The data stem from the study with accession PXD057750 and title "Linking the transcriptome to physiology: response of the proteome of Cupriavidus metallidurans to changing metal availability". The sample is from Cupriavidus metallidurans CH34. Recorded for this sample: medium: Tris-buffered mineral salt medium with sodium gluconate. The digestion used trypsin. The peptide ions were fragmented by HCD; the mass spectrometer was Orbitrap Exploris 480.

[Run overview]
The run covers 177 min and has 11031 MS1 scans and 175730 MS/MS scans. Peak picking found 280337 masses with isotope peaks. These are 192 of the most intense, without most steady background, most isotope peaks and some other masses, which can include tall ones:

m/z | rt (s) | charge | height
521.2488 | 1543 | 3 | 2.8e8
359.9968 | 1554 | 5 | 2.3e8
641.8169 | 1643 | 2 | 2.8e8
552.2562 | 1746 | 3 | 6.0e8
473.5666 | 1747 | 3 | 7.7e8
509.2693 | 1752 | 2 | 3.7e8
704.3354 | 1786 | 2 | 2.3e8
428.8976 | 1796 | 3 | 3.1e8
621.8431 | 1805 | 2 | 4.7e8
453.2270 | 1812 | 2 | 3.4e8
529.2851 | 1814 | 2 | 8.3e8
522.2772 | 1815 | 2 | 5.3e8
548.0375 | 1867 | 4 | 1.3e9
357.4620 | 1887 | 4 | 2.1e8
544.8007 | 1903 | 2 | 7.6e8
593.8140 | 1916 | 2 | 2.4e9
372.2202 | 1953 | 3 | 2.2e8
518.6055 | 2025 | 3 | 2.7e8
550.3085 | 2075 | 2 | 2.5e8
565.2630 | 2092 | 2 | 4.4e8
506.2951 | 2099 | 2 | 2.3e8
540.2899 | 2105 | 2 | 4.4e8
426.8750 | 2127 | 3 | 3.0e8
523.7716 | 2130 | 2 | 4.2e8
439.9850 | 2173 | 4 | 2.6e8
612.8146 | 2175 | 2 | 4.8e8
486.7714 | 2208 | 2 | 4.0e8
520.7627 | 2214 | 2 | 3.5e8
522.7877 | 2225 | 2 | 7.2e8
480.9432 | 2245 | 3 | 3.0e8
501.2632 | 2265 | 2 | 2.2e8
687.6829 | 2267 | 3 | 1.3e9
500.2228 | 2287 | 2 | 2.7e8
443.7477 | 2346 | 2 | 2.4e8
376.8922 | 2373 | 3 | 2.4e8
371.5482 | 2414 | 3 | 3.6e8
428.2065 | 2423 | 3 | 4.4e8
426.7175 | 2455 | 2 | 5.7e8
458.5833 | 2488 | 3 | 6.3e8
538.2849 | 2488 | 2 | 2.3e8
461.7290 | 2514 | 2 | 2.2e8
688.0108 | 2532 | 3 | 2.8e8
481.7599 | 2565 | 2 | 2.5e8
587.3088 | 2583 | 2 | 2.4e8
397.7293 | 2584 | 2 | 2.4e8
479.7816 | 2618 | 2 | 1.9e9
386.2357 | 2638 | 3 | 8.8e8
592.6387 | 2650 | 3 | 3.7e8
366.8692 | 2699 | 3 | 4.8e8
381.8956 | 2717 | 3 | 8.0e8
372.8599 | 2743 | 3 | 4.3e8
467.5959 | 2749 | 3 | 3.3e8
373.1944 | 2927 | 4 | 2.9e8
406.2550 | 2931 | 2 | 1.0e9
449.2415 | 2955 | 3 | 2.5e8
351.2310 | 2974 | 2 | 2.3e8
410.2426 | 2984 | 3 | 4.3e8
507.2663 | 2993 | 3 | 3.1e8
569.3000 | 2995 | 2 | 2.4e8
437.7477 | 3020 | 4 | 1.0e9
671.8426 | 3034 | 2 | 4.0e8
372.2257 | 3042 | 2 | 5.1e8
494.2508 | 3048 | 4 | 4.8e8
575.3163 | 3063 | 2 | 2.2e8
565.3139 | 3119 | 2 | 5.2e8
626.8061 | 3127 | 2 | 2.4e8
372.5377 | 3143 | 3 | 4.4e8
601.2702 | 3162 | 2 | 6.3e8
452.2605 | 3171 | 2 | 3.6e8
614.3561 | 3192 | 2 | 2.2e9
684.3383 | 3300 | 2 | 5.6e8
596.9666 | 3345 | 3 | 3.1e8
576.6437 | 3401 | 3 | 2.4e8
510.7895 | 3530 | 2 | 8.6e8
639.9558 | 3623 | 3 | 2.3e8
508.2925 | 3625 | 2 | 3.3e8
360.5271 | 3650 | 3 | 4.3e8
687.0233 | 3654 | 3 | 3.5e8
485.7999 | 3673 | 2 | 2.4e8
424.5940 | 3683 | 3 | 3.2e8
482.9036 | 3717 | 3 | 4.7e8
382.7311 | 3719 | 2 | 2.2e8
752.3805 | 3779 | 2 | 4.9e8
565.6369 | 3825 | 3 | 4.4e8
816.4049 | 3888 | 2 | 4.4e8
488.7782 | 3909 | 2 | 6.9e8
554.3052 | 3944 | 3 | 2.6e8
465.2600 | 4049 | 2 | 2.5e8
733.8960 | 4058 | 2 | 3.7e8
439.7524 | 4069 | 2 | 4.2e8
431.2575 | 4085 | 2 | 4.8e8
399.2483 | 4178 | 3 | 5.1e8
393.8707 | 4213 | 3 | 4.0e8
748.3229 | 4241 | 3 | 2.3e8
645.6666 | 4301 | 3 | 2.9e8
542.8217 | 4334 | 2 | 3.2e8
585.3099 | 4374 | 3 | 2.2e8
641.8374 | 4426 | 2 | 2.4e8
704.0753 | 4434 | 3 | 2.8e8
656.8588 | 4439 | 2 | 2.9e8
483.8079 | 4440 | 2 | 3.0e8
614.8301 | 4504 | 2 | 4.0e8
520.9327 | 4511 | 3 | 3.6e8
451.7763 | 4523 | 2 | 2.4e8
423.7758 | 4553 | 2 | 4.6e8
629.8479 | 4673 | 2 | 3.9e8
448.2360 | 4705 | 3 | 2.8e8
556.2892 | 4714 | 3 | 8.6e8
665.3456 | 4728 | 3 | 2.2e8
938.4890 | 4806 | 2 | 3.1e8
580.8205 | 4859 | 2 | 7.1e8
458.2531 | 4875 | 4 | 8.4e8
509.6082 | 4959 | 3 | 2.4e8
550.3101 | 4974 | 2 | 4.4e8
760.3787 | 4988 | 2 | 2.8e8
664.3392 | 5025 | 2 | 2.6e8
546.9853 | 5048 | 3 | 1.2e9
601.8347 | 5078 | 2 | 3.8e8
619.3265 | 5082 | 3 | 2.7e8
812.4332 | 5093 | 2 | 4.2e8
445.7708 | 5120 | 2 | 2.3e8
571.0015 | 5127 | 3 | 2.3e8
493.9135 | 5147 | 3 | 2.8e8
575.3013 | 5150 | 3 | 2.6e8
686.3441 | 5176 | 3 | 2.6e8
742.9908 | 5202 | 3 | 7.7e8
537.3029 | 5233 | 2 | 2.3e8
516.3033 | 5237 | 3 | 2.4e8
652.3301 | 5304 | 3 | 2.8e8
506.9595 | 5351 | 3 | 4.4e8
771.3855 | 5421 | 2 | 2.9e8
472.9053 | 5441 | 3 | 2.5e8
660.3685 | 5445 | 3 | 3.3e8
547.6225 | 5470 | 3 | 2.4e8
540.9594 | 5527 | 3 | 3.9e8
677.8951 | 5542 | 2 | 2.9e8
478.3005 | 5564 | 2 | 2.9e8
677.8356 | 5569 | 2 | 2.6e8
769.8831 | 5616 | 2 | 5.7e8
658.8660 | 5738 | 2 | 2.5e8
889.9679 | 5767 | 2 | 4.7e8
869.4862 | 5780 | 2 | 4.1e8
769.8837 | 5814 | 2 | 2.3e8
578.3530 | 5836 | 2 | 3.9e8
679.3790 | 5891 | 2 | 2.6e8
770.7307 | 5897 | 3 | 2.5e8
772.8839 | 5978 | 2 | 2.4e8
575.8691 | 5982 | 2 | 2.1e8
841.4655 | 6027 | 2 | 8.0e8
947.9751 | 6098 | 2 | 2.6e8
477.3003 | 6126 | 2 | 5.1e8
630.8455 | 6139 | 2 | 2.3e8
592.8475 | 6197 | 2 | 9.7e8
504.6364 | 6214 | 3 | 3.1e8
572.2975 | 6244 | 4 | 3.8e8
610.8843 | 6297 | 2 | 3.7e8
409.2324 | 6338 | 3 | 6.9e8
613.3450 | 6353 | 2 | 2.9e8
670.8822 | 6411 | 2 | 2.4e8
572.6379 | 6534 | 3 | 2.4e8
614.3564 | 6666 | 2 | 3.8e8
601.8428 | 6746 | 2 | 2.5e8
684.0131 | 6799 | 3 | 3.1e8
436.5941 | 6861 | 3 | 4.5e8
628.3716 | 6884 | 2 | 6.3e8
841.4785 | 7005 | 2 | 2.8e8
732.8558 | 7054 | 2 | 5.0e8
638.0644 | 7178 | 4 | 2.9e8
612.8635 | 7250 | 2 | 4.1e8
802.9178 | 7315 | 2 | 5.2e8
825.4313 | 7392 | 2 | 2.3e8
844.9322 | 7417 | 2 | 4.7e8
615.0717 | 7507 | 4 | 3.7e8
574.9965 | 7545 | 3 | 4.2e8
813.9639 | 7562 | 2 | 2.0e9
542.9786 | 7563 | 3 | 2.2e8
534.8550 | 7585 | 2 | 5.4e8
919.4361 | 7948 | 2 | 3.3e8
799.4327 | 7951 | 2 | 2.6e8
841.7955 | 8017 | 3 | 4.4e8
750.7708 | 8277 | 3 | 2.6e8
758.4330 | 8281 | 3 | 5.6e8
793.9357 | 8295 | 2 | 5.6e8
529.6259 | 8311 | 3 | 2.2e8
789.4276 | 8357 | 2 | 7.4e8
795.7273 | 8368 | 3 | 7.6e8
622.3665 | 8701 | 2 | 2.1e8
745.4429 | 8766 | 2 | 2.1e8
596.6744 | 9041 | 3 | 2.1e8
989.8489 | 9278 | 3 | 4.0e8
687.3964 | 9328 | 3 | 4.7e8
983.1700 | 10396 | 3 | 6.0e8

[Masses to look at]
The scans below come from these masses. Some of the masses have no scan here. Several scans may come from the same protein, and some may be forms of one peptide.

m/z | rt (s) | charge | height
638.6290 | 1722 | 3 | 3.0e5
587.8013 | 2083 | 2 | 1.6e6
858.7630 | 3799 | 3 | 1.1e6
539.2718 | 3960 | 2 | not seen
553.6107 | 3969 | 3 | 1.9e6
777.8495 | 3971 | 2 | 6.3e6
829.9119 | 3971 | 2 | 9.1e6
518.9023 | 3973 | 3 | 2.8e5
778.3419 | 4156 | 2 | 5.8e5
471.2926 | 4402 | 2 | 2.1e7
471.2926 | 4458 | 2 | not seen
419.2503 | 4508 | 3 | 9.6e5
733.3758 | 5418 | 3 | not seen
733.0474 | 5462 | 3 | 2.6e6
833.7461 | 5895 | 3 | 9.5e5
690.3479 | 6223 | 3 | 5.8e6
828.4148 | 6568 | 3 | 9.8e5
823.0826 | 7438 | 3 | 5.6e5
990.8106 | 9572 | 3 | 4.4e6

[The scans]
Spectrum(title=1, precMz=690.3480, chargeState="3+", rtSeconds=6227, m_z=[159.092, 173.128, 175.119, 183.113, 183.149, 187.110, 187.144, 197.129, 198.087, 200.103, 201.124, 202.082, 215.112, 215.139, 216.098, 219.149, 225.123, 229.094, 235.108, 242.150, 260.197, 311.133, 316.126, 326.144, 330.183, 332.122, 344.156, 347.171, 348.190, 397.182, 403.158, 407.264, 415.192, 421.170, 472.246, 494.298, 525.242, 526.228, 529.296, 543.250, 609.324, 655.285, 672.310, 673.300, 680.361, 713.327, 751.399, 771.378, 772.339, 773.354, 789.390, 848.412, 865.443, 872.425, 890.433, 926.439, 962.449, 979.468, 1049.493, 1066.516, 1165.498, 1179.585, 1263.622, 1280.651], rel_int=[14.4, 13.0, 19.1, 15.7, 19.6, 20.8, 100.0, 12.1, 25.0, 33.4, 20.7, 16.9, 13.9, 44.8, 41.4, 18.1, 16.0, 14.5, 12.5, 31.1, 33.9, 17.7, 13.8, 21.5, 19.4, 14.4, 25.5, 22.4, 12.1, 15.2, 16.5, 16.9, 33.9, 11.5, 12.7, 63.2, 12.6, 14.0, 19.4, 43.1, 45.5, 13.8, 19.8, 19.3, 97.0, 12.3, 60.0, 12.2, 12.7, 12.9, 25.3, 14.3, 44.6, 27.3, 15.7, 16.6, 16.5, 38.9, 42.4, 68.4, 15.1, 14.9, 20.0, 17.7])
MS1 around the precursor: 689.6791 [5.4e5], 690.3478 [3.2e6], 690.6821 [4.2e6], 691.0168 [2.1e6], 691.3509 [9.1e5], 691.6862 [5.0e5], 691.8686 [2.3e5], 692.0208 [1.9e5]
ID: AGSQAQFVTLSNNAADSFIK [99%]
Source protein: Branched-chain amino acid ABC transporter, periplasmic component (Rmet_5877, Q1LAU0)
Peak assignments:
* 173.128 = int(VT-CO)
* 183.113 = int(VT-H2O)
* 187.144 = int(TL-CO)
* 197.129 = int(TL-H2O)
* 198.087 = b(3)-H2O
* 200.103 = int(QA)
* 201.124 = int(VT)
* 202.082 = int(SN)
* 215.139 = int(TL)
* 216.098 = b(3)
* 229.094 = int(NN)
* 235.108 = int(SF)
* 260.197 = y(2)
* 316.126 = int(SNN)
* 326.144 = b(4)-H2O
* 330.183 = int(FVT-H2O)
* 344.156 = b(4)
* 347.171 = int(AQF)
* 348.190 = int(FVT)
* 397.182 = b(5)-H2O
* 407.264 = y(3)
* 415.192 = b(5)
* 421.170 = int(ADSF)
* 494.298 = y(4)
* 525.242 = b(6)-H2O
* 526.228 = b(6)-NH3
* 543.250 = b(6)
* 609.324 = y(5)
* 672.310 = b(7)-H2O
* 673.300 = b(7)-NH3
* 680.361 = y(6)
* 751.399 = y(7)
* 771.378 = b(8)-H2O
* 789.390 = b(8)
* 848.412 = y(8)-NH3
* 865.443 = y(8)
* 872.425 = b(9)-H2O
* 890.433 = b(9)
* 962.449 = y(9)-NH3
* 1049.493 = y(10)-NH3
* 1066.516 = y(10)
* 1179.585 = y(11)
* 1263.622 = y(12)-NH3
* 1280.651 = y(12)

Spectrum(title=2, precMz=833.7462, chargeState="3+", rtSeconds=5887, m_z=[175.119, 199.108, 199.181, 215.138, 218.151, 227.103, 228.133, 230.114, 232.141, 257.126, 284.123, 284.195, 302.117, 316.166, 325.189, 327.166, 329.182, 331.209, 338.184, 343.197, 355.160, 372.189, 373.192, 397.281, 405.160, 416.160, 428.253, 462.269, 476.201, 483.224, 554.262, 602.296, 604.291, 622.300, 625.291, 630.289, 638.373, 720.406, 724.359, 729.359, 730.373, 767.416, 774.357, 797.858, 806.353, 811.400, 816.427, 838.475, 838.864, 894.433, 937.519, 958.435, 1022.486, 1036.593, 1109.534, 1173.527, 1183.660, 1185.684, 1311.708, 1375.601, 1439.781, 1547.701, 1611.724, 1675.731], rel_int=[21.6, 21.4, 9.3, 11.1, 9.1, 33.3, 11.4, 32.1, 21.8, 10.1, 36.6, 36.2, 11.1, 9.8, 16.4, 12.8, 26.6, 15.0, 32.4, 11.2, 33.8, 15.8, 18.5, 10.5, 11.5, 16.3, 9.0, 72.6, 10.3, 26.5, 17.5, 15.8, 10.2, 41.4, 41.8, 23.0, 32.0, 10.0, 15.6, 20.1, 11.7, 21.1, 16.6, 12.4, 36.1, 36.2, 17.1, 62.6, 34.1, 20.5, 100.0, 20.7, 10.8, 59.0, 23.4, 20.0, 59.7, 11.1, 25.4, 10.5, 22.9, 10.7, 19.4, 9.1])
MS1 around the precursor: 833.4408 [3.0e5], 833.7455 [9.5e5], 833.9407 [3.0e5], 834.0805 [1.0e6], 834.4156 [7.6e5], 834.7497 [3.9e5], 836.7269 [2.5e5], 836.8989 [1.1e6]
ID: GLIITQVVPGM[+15.9949]NSSQM[+15.9949]SVASEYR [99%]
Source protein: Branched-chain amino acid ABC transporter, periplasmic component (Rmet_5877, Q1LAU0)
Peak assignments:
* 175.119 = y(1)
* 284.195 = b(3)
* 338.184 = y(2)
* 397.281 = b(4)
* 554.262 = y(4)
* 625.291 = y(5)
* 724.359 = y(6)
* 811.400 = y(7)
* 894.433 = y(8)-CH4SO
* 958.435 = y(8)
* 1109.534 = y(10)-CH4SO
* 1173.527 = y(10)
* 1611.724 = y(15)-CH4SO
* 1675.731 = y(15)

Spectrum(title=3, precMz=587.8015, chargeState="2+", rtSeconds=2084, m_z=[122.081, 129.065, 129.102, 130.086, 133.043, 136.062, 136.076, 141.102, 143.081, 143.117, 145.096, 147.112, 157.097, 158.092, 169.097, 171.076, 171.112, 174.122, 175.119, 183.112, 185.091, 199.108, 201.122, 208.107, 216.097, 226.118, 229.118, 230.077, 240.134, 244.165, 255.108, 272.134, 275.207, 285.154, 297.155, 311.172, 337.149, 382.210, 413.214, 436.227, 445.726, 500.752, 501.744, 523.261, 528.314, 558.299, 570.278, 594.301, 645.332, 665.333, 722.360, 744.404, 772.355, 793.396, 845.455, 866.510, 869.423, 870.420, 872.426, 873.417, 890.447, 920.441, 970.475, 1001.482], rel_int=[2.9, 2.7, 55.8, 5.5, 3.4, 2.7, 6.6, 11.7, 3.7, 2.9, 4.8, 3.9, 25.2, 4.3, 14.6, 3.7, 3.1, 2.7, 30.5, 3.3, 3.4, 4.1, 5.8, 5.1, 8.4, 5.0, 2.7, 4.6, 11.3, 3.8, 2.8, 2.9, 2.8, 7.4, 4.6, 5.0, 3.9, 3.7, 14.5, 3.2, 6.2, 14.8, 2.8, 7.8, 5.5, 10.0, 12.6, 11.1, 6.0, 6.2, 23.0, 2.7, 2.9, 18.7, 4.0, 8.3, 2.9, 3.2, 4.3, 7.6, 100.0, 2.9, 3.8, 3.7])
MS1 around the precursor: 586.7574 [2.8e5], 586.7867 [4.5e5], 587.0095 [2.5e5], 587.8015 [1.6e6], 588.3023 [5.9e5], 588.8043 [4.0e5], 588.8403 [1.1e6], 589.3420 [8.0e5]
ID: GVQPAGAASFNR [99%]
Source protein: Branched-chain amino acid ABC transporter, periplasmic component (Rmet_5877, Q1LAU0)
Peak assignments:
* 129.065 = int(AG)
* 129.102 = a(2)
* 141.102 = int(PA-CO)
* 143.081 = int(AA)
* 157.097 = b(2)
* 158.092 = y(1)-NH3
* 169.097 = int(PA)
* 175.119 = y(1)
* 226.118 = int(QP)
* 272.134 = y(2)-NH3
* 285.154 = b(3)
* 297.155 = int(QPA)
* 382.210 = b(4)
* 436.227 = y(3)
* 445.726 = y(9)²⁺
* 500.752 = y(10)-H2O²⁺
* 523.261 = y(4)
* 594.301 = y(5)
* 665.333 = y(6)
* 722.360 = y(7)
* 793.396 = y(8)
* 869.423 = b(10)-NH3
* 870.420 = b(10)-NH3 iso1
* 872.426 = y(9)-H2O
* 873.417 = y(9)-NH3
* 890.447 = y(9)
* 1001.482 = y(10)-NH3

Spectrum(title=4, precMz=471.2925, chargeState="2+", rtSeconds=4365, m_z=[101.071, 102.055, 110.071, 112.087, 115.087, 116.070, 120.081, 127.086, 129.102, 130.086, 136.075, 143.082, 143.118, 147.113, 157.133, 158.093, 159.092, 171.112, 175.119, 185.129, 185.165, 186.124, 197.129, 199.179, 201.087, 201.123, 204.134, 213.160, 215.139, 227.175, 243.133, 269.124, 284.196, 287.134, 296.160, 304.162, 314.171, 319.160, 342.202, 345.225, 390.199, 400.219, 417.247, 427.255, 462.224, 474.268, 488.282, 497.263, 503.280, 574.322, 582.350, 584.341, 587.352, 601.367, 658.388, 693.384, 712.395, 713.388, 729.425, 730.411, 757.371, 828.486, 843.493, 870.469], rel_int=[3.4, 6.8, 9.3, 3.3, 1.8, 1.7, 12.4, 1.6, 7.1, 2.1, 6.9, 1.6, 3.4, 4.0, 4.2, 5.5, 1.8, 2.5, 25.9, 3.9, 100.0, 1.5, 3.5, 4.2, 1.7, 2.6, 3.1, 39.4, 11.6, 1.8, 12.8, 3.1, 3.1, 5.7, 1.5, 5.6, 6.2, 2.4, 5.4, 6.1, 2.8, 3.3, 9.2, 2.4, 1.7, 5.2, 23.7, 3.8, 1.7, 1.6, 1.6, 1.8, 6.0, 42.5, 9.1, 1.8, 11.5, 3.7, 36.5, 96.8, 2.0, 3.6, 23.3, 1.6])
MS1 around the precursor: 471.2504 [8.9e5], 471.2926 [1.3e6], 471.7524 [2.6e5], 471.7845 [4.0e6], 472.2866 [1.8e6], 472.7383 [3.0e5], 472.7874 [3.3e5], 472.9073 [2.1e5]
ID: LVAALEGLR [99%]
Source protein: Branched-chain amino acid ABC transporter, periplasmic component (Rmet_5877, Q1LAU0)
Peak assignments:
* 102.055 = immonium E
* 112.087 = immonium R-NH3
* 115.087 = int(AA-CO)
* 143.082 = int(AA)
* 143.118 = int(VA-CO)
* 157.133 = int(AL-CO)
* 158.093 = y(1)-NH3
* 171.112 = int(VA)
* 175.119 = y(1)
* 185.129 = int(AL)
* 185.165 = a(2)
* 213.160 = b(2)
* 215.139 = int(LE-CO)
* 243.133 = int(LE)
* 284.196 = b(3)
* 296.160 = int(ALE-H2O)
* 314.171 = int(ALE)
* 345.225 = y(3)
* 474.268 = y(4)
* 587.352 = y(5)
* 658.388 = y(6)
* 712.395 = y(7)-NH3
* 729.425 = y(7)
* 828.486 = y(8)
Probable second peptide in the scan: VLELALER, charge 2, m/z 471.78; its peaks: y(2) 304.162, b(3) 342.202, y(3) 417.247, y(4) 488.282, y(5) 601.367, y(6) 730.411, y(7) 843.493

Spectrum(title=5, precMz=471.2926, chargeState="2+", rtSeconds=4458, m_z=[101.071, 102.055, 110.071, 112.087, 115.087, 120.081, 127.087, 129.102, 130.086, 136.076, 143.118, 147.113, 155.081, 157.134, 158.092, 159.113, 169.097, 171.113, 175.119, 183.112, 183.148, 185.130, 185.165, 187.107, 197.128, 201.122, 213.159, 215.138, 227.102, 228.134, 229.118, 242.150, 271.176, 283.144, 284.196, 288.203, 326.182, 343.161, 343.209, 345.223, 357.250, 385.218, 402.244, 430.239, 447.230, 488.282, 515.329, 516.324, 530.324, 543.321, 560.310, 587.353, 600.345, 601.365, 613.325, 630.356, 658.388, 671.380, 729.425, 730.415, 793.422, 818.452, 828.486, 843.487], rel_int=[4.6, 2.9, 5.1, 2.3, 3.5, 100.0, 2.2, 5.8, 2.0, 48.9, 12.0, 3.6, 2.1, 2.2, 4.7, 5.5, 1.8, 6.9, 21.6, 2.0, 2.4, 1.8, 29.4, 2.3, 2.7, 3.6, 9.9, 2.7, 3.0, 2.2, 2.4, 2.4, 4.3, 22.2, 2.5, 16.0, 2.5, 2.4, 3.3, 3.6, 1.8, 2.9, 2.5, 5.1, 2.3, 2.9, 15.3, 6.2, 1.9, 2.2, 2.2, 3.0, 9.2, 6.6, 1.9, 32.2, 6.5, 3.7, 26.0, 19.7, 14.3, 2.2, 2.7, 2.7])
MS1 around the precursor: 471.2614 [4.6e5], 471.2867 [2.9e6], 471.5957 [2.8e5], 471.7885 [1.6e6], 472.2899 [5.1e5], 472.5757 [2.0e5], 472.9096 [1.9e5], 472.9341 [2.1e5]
Same precursor as scan 4, but 2 min later. Shared peaks include that scan's b(2), b(3), y(1), y(3), y(5), y(6), y(7) and y(8).
ID: LVAALEGLR [99%]
Source protein: Branched-chain amino acid ABC transporter, periplasmic component (Rmet_5877, Q1LAU0)
Peak assignments:
* 102.055 = immonium E
* 112.087 = immonium R-NH3
* 158.092 = y(1)-NH3
* 175.119 = y(1)
* 185.165 = a(2)
* 213.159 = b(2)
* 242.150 = int(VAA)
* 271.176 = y(2)-NH3
* 284.196 = b(3)
* 288.203 = y(2)
* 345.223 = y(3)
* 587.353 = y(5)
* 658.388 = y(6)
* 729.425 = y(7)
* 828.486 = y(8)
Probable second peptide in the scan: FYDLNLR, charge 2, m/z 470.75; its peaks: y(3) 402.244, y(4) 515.329, y(5) 630.356, y(6) 793.422

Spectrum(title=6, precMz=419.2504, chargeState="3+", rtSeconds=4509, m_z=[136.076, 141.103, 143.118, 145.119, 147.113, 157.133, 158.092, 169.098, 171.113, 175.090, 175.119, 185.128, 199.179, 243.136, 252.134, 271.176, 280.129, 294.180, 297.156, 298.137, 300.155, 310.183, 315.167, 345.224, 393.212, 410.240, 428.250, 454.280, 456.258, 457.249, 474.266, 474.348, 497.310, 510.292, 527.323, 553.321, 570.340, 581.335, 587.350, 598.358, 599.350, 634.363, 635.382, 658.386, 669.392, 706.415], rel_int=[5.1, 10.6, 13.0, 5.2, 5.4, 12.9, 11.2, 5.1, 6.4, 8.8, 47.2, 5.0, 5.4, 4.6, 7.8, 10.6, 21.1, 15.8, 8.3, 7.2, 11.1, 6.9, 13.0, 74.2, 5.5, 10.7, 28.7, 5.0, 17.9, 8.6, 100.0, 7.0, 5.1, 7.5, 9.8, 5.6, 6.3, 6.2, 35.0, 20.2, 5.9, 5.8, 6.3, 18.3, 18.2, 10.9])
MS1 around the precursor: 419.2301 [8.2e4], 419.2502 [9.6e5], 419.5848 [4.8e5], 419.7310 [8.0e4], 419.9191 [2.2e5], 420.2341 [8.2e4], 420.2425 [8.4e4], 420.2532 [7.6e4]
ID: EK[+57.0215]LVAALEGLR [40%] / [+57.0215]-EKLVAALEGLR [30%] / something unlisted [30%]
Source protein: Branched-chain amino acid ABC transporter, periplasmic component (Rmet_5877, Q1LAU0), if the peptide is right
Peak assignments for the leading candidate:
* 143.118 = int(VA-CO)
* 157.133 = int(AL-CO)
* 158.092 = y(1)-NH3
* 171.113 = int(VA)
* 175.119 = y(1)
* 185.128 = int(AL)
* 243.136 = int(LE)
* 271.176 = y(2)-NH3
* 294.180 = y(5)²⁺
* 297.156 = b(2)-H2O
* 298.137 = b(2)-NH3
* 300.155 = int(LEG)
* 315.167 = b(2)
* 345.224 = y(3)
* 410.240 = b(3)-H2O
* 428.250 = b(3)
* 456.258 = b(8)²⁺
* 474.266 = y(4)
* 510.292 = b(4)-NH3
* 527.323 = b(4)
* 581.335 = b(5)-NH3
* 587.350 = y(5)
* 598.358 = b(5)
* 658.386 = y(6)
* 669.392 = b(6)

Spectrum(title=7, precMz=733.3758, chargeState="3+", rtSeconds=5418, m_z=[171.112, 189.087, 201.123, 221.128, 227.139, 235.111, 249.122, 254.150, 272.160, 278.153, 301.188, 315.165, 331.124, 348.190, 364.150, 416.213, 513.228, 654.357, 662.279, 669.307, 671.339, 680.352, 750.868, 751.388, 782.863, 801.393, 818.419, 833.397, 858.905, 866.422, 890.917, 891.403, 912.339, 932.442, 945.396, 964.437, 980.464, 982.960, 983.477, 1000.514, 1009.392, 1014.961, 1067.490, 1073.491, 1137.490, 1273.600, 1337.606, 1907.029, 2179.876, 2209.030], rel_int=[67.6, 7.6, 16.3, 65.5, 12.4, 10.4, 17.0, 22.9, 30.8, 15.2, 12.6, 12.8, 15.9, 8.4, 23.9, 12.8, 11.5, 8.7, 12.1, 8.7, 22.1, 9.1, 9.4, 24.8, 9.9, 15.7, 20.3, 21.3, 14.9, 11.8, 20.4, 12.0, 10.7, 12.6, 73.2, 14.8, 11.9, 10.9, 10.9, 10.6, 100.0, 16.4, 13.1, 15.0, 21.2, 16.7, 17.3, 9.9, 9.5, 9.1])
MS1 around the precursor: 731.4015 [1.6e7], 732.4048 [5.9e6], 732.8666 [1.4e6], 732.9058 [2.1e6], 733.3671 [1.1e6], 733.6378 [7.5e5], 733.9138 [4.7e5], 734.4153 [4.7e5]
ID: KAGSQAQFVTLSNN[+0.9840]AADSFIK [85%] / something unlisted [15%]
Source protein: Branched-chain amino acid ABC transporter, periplasmic component (Rmet_5877, Q1LAU0)
Peak assignments:
* 671.339 = b(7)
* 680.352 = y(6)
* 750.868 = b(15)-H2O²⁺
* 751.388 = y(7)
* 801.393 = b(8)-NH3
* 818.419 = b(8)
* 866.422 = y(8)
* 980.464 = y(9)
* 1000.514 = b(10)-H2O
* 1067.490 = y(10)

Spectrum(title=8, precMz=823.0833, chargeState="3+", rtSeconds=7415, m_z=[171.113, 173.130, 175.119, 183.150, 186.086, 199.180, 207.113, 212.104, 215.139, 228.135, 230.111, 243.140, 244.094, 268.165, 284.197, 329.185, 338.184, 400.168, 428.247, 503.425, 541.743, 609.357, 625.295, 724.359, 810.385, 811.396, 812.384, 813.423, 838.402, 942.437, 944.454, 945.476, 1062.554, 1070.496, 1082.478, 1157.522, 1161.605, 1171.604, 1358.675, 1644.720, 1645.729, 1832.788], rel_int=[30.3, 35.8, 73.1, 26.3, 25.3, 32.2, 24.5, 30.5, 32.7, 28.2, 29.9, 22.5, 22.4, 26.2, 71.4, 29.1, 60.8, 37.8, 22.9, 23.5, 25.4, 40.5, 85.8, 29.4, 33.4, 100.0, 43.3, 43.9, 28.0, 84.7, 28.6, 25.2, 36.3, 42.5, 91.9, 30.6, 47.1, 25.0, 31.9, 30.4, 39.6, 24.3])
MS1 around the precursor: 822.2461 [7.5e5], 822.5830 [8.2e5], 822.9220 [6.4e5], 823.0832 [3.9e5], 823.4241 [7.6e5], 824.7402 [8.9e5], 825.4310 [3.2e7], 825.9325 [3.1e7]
Compared with scan 2, this peptide measures about 31.99 Da lighter. Shared peaks include scan 2's b(3), y(1), y(2), y(5), y(6) and y(7).
ID: GLIITQVVPGMNSSQMSVASEYR [90%]
Source protein: Branched-chain amino acid ABC transporter, periplasmic component (Rmet_5877, Q1LAU0)
Peak assignments:
* 171.113 = b(2)
* 175.119 = y(1)
* 284.197 = b(3)
* 329.185 = int(TQV)
* 338.184 = y(2)
* 400.168 = int(PGMN)
* 609.357 = b(6)-NH3
* 625.295 = y(5)
* 724.359 = y(6)
* 811.396 = y(7)
* 942.437 = y(8)
* 1070.496 = y(9)
* 1157.522 = y(10)

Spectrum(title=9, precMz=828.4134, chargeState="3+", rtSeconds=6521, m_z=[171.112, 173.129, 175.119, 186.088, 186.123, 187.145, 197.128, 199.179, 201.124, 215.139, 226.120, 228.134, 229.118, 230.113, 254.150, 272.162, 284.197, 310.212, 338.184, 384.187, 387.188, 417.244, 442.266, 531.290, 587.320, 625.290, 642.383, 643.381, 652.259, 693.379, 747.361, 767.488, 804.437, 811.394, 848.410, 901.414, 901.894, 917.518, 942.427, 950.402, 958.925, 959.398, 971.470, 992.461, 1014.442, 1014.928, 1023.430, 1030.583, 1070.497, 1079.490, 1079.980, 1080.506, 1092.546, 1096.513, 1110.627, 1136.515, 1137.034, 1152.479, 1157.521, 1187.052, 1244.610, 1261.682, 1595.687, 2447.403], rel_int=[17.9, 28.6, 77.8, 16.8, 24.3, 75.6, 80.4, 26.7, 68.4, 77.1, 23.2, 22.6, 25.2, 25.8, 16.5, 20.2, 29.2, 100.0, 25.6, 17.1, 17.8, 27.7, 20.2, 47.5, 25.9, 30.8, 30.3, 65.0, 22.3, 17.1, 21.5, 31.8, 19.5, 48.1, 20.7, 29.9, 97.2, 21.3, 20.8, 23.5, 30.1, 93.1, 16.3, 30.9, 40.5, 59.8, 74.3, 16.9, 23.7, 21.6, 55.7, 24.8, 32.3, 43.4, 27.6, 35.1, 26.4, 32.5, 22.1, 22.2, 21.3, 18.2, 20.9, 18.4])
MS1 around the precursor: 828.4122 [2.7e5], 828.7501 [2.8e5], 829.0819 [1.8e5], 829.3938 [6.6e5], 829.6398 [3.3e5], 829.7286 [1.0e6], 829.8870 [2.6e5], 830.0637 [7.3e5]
Compared with scan 2, the neutral mass is about 16.00 Da lighter. Shared peaks include scan 2's b(3), y(1), y(2), y(5) and y(7). Moved by the same mass: scan 2's y(8) to 942.427, y(10) to 1157.521.
ID: GLIITQVVPGM[+15.9949]NSSQMSVASEYR [90%]
Source protein: Branched-chain amino acid ABC transporter, periplasmic component (Rmet_5877, Q1LAU0)
Peak assignments:
* 171.112 = b(2)
* 175.119 = y(1)
* 284.197 = b(3)
* 338.184 = y(2)
* 625.290 = y(5)
* 811.394 = y(7)
* 942.427 = y(8)
* 1070.497 = y(9)
* 1157.521 = y(10)

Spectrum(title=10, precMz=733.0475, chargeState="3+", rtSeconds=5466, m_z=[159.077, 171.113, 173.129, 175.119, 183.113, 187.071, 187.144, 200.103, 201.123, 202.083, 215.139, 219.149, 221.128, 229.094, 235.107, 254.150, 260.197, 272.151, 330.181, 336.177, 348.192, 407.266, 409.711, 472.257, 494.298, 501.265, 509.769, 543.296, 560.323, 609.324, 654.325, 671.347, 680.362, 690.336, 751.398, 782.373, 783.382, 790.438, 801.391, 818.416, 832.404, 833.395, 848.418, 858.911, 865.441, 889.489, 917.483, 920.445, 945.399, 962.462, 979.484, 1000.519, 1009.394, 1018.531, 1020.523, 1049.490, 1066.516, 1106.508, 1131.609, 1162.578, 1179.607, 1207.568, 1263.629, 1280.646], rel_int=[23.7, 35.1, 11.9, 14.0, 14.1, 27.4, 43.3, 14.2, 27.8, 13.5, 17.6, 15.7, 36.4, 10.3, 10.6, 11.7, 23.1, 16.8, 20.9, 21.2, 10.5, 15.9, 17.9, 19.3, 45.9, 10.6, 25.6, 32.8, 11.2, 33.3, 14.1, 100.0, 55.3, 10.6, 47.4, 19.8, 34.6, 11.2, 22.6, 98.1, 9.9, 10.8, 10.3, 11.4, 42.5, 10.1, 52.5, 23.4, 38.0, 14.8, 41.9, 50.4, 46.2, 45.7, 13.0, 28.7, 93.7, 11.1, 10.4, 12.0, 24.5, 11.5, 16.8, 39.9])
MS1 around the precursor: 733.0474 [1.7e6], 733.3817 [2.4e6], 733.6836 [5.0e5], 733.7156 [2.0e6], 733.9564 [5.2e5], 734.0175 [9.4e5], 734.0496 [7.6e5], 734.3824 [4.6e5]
Relative to scan 7, this peptide measures about 0.98 Da lighter. The peaks in common include that scan's b(7), b(8), y(6) and y(7). Moved by the same mass: that scan's y(8) to 865.441, y(9) to 979.484, y(10) to 1066.516.
ID: KAGSQAQFVTLSNNAADSFIK [99%]
Source protein: Branched-chain amino acid ABC transporter, periplasmic component (Rmet_5877, Q1LAU0)
Peak assignments:
* 159.077 = int(AD-CO)
* 173.129 = int(VT-CO)
* 183.113 = b(2)-NH3
* 187.071 = int(AD)
* 187.144 = int(TL-CO)
* 200.103 = int(QA)
* 201.123 = int(VT)
* 202.083 = int(SN)
* 215.139 = int(TL)
* 229.094 = int(NN)
* 235.107 = int(SF)
* 260.197 = y(2)
* 272.151 = b(6)²⁺
* 330.181 = int(FVT-H2O)
* 336.177 = b(7)²⁺
* 348.192 = int(FVT)
* 407.266 = y(3)
* 409.711 = b(8)²⁺
* 494.298 = y(4)
* 509.769 = b(10)²⁺
* 609.324 = y(5)
* 654.325 = b(7)-NH3
* 671.347 = b(7)
* 680.362 = y(6)
* 751.398 = y(7)
* 801.391 = b(8)-NH3
* 818.416 = b(8)
* 848.418 = y(8)-NH3
* 865.441 = y(8)
* 889.489 = a(9)
* 917.483 = b(9)
* 962.462 = y(9)-NH3
* 979.484 = y(9)
* 1000.519 = b(10)-H2O
* 1018.531 = b(10)
* 1049.490 = y(10)-NH3
* 1066.516 = y(10)
* 1131.609 = b(11)
* 1162.578 = y(11)-NH3
* 1179.607 = y(11)
* 1263.629 = y(12)-NH3
* 1280.646 = y(12)

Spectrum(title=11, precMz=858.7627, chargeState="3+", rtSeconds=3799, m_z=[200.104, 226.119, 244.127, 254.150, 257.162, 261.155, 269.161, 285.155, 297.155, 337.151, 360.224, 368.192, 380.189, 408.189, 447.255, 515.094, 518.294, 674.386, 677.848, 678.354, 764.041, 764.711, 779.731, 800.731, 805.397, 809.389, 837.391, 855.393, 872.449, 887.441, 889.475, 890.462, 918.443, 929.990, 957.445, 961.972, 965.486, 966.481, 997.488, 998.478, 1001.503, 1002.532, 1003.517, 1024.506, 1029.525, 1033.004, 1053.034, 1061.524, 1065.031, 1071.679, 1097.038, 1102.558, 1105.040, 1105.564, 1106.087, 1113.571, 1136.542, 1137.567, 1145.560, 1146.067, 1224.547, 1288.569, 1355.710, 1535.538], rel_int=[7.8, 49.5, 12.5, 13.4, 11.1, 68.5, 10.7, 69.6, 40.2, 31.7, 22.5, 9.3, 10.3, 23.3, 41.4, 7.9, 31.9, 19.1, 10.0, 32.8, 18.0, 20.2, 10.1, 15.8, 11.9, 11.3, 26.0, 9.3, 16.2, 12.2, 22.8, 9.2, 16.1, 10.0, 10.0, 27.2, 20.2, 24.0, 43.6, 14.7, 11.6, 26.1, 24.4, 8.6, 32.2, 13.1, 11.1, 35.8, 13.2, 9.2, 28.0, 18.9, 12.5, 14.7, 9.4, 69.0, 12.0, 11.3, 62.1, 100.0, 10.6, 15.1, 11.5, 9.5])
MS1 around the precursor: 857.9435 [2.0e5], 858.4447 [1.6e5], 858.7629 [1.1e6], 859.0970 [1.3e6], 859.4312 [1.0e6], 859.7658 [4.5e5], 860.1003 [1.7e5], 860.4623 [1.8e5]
ID: GVQPAGAASFNRPM[+15.9949]GDISQGVASVNK [99%]
Source protein: Branched-chain amino acid ABC transporter, periplasmic component (Rmet_5877, Q1LAU0)
Peak assignments:
* 200.104 = int(AGA)
* 226.119 = int(PAG)
* 244.127 = y(2)-NH3
* 257.162 = a(3)
* 261.155 = y(2)
* 285.155 = b(3)
* 297.155 = int(QPA)
* 360.224 = y(3)
* 368.192 = int(PAGAA)
* 447.255 = y(4)
* 518.294 = y(5)
* 674.386 = y(7)
* 764.041 = y(23)³⁺
* 872.449 = y(9)-NH3
* 889.475 = y(9)
* 918.443 = y(17)²⁺
* 961.972 = y(18)²⁺
* 965.486 = y(19)-CH4SO²⁺
* 997.488 = y(19)²⁺
* 1024.506 = y(20)-NH3²⁺
* 1029.525 = y(21)-CH4SO²⁺
* 1033.004 = y(20)²⁺
* 1061.524 = y(21)²⁺
* 1065.031 = y(22)-CH4SO²⁺
* 1097.038 = y(22)²⁺
* 1113.571 = y(23)-CH4SO²⁺
* 1136.542 = y(23)-H2O²⁺
* 1145.560 = y(23)²⁺
* 1146.067 = y(23)²⁺ iso1

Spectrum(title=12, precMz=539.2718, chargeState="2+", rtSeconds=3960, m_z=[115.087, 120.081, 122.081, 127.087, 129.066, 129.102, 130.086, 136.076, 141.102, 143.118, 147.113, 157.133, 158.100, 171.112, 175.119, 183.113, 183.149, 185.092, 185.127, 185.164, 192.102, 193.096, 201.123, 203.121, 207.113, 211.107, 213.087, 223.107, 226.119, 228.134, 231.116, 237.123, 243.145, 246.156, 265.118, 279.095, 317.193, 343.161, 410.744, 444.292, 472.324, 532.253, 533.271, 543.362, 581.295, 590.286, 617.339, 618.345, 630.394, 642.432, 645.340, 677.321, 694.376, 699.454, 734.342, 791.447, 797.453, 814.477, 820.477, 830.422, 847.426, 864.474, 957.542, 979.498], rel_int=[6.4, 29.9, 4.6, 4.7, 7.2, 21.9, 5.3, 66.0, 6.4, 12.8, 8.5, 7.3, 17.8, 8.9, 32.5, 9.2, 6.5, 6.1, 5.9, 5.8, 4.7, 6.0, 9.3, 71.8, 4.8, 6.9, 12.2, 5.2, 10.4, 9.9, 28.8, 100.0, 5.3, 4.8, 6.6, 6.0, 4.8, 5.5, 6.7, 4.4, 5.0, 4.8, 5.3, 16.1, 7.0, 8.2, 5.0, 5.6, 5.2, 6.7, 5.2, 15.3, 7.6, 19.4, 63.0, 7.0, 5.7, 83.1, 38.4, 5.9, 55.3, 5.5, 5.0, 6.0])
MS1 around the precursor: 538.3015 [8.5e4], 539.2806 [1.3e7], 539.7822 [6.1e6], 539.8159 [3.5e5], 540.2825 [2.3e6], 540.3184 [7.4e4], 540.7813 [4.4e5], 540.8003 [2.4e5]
ID: MVIGSGSEAAR [99%]
Source protein: Branched-chain amino acid ABC transporter, periplasmic component (Rmet_5877, Q1LAU0)
Peak assignments:
* 175.119 = y(1)
* 203.121 = a(2)
* 231.116 = b(2)
* 246.156 = y(2)
* 317.193 = y(3)
* 533.271 = y(5)
* 590.286 = y(6)
* 677.321 = y(7)
* 734.342 = y(8)
* 847.426 = y(9)

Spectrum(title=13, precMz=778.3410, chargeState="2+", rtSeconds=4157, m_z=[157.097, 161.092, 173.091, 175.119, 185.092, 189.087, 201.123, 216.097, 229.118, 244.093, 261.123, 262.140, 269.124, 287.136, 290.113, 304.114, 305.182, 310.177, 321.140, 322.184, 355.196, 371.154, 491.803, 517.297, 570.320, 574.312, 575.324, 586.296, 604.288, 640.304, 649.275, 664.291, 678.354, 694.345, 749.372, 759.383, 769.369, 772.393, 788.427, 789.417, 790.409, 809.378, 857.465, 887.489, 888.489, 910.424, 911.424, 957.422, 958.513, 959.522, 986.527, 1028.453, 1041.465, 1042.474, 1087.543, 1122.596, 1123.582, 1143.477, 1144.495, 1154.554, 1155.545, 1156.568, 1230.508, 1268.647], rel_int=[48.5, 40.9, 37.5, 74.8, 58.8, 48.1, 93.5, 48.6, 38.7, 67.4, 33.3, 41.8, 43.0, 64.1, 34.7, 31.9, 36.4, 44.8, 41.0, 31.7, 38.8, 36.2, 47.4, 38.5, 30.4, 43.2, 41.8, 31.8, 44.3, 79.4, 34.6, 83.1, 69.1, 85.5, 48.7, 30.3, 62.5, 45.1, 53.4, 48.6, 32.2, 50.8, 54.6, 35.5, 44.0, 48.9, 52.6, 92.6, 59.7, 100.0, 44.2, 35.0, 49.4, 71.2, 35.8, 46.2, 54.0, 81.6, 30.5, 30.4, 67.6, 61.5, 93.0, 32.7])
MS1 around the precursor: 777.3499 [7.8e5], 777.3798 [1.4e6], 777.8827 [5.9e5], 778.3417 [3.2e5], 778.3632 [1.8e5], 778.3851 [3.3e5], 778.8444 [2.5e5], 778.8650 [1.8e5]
ID: VEPSN[+0.9840]AGMEGFMSAK [99%]
Source protein: Branched-chain amino acid ABC transporter, periplasmic component (Rmet_5877, Q1LAU0)
Peak assignments:
* 201.123 = a(2)
* 229.118 = b(2)
* 244.093 = int(N[+0.9840]AG)
* 305.182 = y(3)
* 371.154 = int(PSN[+0.9840]A)
* 640.304 = y(6)
* 664.291 = y(13)²⁺
* 769.369 = y(7)
* 957.422 = y(9)
* 1028.453 = y(10)
* 1143.477 = y(11)
* 1230.508 = y(12)

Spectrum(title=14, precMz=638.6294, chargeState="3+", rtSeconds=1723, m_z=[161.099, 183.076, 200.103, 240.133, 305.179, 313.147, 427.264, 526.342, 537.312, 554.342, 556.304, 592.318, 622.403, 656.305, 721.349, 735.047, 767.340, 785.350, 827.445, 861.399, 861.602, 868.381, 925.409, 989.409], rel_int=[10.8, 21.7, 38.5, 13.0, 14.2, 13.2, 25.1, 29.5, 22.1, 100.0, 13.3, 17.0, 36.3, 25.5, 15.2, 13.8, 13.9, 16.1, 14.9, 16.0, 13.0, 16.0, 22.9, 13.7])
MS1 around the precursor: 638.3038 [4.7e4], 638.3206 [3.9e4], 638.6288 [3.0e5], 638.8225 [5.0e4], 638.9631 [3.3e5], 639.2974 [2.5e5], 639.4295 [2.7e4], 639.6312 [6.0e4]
ID: AQKVEPSNAGM[+15.9949]EGFM[+15.9949]SAK [90%]
Source protein: Branched-chain amino acid ABC transporter, periplasmic component (Rmet_5877, Q1LAU0)
Peak assignments:
* 183.076 = b(2)-NH3
* 200.103 = b(2)
* 305.179 = y(3)
* 427.264 = b(4)
* 556.304 = b(5)
* 656.305 = y(6)
* 721.349 = y(7)-CH4SO
* 767.340 = y(7)-H2O
* 785.350 = y(7)
* 868.381 = y(8)-CH4SO
* 925.409 = y(9)-CH4SO
* 989.409 = y(9)

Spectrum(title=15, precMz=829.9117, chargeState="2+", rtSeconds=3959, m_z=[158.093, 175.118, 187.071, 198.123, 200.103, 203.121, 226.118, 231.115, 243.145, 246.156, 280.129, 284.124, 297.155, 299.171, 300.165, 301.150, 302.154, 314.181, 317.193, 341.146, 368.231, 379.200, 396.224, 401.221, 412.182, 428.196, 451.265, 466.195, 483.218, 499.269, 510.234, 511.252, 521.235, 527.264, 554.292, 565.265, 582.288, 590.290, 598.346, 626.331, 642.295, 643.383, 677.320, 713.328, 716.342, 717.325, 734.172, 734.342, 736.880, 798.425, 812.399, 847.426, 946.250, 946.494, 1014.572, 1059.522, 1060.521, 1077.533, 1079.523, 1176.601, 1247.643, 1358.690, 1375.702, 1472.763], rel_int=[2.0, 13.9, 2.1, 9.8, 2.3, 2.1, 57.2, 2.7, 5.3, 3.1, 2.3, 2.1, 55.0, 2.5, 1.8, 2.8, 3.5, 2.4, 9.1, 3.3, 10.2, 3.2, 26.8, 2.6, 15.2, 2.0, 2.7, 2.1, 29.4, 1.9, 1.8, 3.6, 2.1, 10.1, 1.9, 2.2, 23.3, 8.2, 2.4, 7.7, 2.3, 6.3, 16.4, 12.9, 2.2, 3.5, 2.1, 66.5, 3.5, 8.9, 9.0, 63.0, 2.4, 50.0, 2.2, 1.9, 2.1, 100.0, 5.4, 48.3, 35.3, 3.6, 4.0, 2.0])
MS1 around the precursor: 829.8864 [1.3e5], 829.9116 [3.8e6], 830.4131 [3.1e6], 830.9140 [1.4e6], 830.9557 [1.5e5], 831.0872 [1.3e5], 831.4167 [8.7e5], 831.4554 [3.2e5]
Relative to scan 12, this peptide measures about 581.28 Da heavier. Shared peaks include that scan's y(1), y(2), y(3), y(6), y(7), y(8) and y(9). Moved by the same mass: scan 12's b(2) to 812.399 (b(8) here).
ID: ADPQAVMVIGSGSEAAR [99%]
Source protein: Branched-chain amino acid ABC transporter, periplasmic component (Rmet_5877, Q1LAU0)
Peak assignments:
* 158.093 = y(1)-NH3
* 175.118 = y(1)
* 187.071 = b(2)
* 198.123 = int(PQ-CO)
* 200.103 = int(QA)
* 203.121 = int(VM-CO)
* 226.118 = int(PQ)
* 231.115 = int(VM)
* 246.156 = y(2)
* 284.124 = b(3)
* 297.155 = int(PQA)
* 299.171 = int(QAV)
* 300.165 = y(3)-NH3
* 302.154 = int(AVM)
* 317.193 = y(3)
* 341.146 = int(DPQ)
* 396.224 = int(PQAV)
* 401.221 = int(AVMV)
* 412.182 = b(4)
* 466.195 = b(5)-NH3
* 483.218 = b(5)
* 527.264 = int(PQAVM)
* 554.292 = a(6)
* 565.265 = b(6)-NH3
* 582.288 = b(6)
* 590.290 = y(6)
* 626.331 = int(PQAVMV)
* 677.320 = y(7)
* 713.328 = b(7)
* 734.342 = y(8)
* 736.880 = y(15)²⁺
* 812.399 = b(8)
* 847.426 = y(9)
* 946.494 = y(10)
* 1059.522 = y(11)-H2O
* 1060.521 = y(11)-H2O iso1
* 1077.533 = y(11)
* 1176.601 = y(12)
* 1247.643 = y(13)
* 1375.702 = y(14)
* 1472.763 = y(15)

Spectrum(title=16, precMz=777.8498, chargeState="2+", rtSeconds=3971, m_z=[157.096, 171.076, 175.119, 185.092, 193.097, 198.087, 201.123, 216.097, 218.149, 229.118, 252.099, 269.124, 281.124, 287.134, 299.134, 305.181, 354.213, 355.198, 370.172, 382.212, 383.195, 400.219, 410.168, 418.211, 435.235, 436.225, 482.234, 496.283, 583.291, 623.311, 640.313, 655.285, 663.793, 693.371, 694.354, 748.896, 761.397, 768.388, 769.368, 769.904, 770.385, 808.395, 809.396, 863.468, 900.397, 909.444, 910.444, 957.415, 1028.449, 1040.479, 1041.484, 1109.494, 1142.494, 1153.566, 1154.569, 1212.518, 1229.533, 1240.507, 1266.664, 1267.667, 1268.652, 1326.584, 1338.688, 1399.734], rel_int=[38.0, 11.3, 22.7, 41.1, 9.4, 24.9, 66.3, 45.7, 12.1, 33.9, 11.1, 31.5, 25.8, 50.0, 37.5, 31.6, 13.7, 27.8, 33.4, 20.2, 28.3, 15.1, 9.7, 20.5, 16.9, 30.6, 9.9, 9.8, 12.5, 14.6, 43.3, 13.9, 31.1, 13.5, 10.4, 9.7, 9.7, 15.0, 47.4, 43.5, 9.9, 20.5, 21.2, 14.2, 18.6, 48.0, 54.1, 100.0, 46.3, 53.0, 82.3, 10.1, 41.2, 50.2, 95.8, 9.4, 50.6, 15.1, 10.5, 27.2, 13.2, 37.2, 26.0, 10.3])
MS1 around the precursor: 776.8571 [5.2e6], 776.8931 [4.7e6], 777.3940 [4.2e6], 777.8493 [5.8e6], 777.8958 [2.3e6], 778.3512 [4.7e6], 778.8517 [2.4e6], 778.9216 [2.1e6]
Relative to scan 13, this peptide measures about 0.98 Da lighter. Recurring here: that scan's b(2), y(3), y(6), y(9) and y(10). Moved by the same mass, divided by the ion's charge: scan 13's y(11) to 1142.494, y(12) to 1229.533, y(13)²⁺ to 663.793.
ID: VEPSNAGMEGFMSAK [99%]
Source protein: Branched-chain amino acid ABC transporter, periplasmic component (Rmet_5877, Q1LAU0)
Peak assignments:
* 201.123 = a(2)
* 218.149 = y(2)
* 229.118 = b(2)
* 281.124 = int(PSN-H2O)
* 299.134 = int(PSN)
* 305.181 = y(3)
* 370.172 = int(PSNA)
* 418.211 = y(4)-H2O
* 436.225 = y(4)
* 583.291 = y(5)
* 640.313 = y(6)
* 655.285 = y(13)-NH3²⁺
* 663.793 = y(13)²⁺
* 900.397 = y(8)
* 957.415 = y(9)
* 1028.449 = y(10)
* 1142.494 = y(11)
* 1212.518 = y(12)-NH3
* 1229.533 = y(12)
* 1326.584 = y(13)
Probable second peptide in the scan: QSAILMTNATSPYR, charge 2, m/z 776.89; its peaks: y(1) 175.119, b(2) 216.097, b(3) 287.134, b(4) 400.219, y(3) 435.235, y(5) 623.311, y(6) 694.354, y(7) 808.395, y(8) 909.444, y(9) 1040.479, y(10) 1153.566

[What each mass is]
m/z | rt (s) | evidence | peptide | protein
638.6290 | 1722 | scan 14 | AQKVEPSNAGM[+15.9949]EGFM[+15.9949]SAK | Branched-chain amino acid ABC transporter, periplasmic component (Q1LAU0)
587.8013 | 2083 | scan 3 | GVQPAGAASFNR | Branched-chain amino acid ABC transporter, periplasmic component (Q1LAU0)
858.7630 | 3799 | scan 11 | GVQPAGAASFNRPM[+15.9949]GDISQGVASVNK | Branched-chain amino acid ABC transporter, periplasmic component (Q1LAU0)
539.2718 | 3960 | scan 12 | MVIGSGSEAAR | Branched-chain amino acid ABC transporter, periplasmic component (Q1LAU0)
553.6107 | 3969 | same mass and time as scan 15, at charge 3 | ADPQAVMVIGSGSEAAR | Branched-chain amino acid ABC transporter, periplasmic component (Q1LAU0)
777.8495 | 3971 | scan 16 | VEPSNAGMEGFMSAK | Branched-chain amino acid ABC transporter, periplasmic component (Q1LAU0)
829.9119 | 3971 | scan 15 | ADPQAVMVIGSGSEAAR | Branched-chain amino acid ABC transporter, periplasmic component (Q1LAU0)
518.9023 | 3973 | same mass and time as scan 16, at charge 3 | VEPSNAGMEGFMSAK | Branched-chain amino acid ABC transporter, periplasmic component (Q1LAU0)
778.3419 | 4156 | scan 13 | VEPSN[+0.9840]AGMEGFMSAK | Branched-chain amino acid ABC transporter, periplasmic component (Q1LAU0)
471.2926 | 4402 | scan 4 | LVAALEGLR | Branched-chain amino acid ABC transporter, periplasmic component (Q1LAU0)
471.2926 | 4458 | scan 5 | LVAALEGLR | Branched-chain amino acid ABC transporter, periplasmic component (Q1LAU0)
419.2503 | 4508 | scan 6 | EK[+57.0215]LVAALEGLR (only a guess) | Branched-chain amino acid ABC transporter, periplasmic component (Q1LAU0), if the peptide is right
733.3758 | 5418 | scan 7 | KAGSQAQFVTLSNN[+0.9840]AADSFIK | Branched-chain amino acid ABC transporter, periplasmic component (Q1LAU0)
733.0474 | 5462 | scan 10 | KAGSQAQFVTLSNNAADSFIK | Branched-chain amino acid ABC transporter, periplasmic component (Q1LAU0)
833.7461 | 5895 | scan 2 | GLIITQVVPGM[+15.9949]NSSQM[+15.9949]SVASEYR | Branched-chain amino acid ABC transporter, periplasmic component (Q1LAU0)
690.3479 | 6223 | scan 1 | AGSQAQFVTLSNNAADSFIK | Branched-chain amino acid ABC transporter, periplasmic component (Q1LAU0)
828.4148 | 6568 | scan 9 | GLIITQVVPGM[+15.9949]NSSQMSVASEYR | Branched-chain amino acid ABC transporter, periplasmic component (Q1LAU0)
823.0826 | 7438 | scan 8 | GLIITQVVPGMNSSQMSVASEYR | Branched-chain amino acid ABC transporter, periplasmic component (Q1LAU0)
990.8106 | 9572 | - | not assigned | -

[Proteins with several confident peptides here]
- Scans 1, 2, 3, 4, 5, 7, 8, 9, 10, 11, 12, 13, 14, 15 and 16: 10 peptides of Branched-chain amino acid ABC transporter, periplasmic component (Rmet_5877, Q1LAU0). These scans cover residues 197-239, 246-266, 274-296, 301-318 and 336-344 of its 379 residues. Scan 6 may belong here too.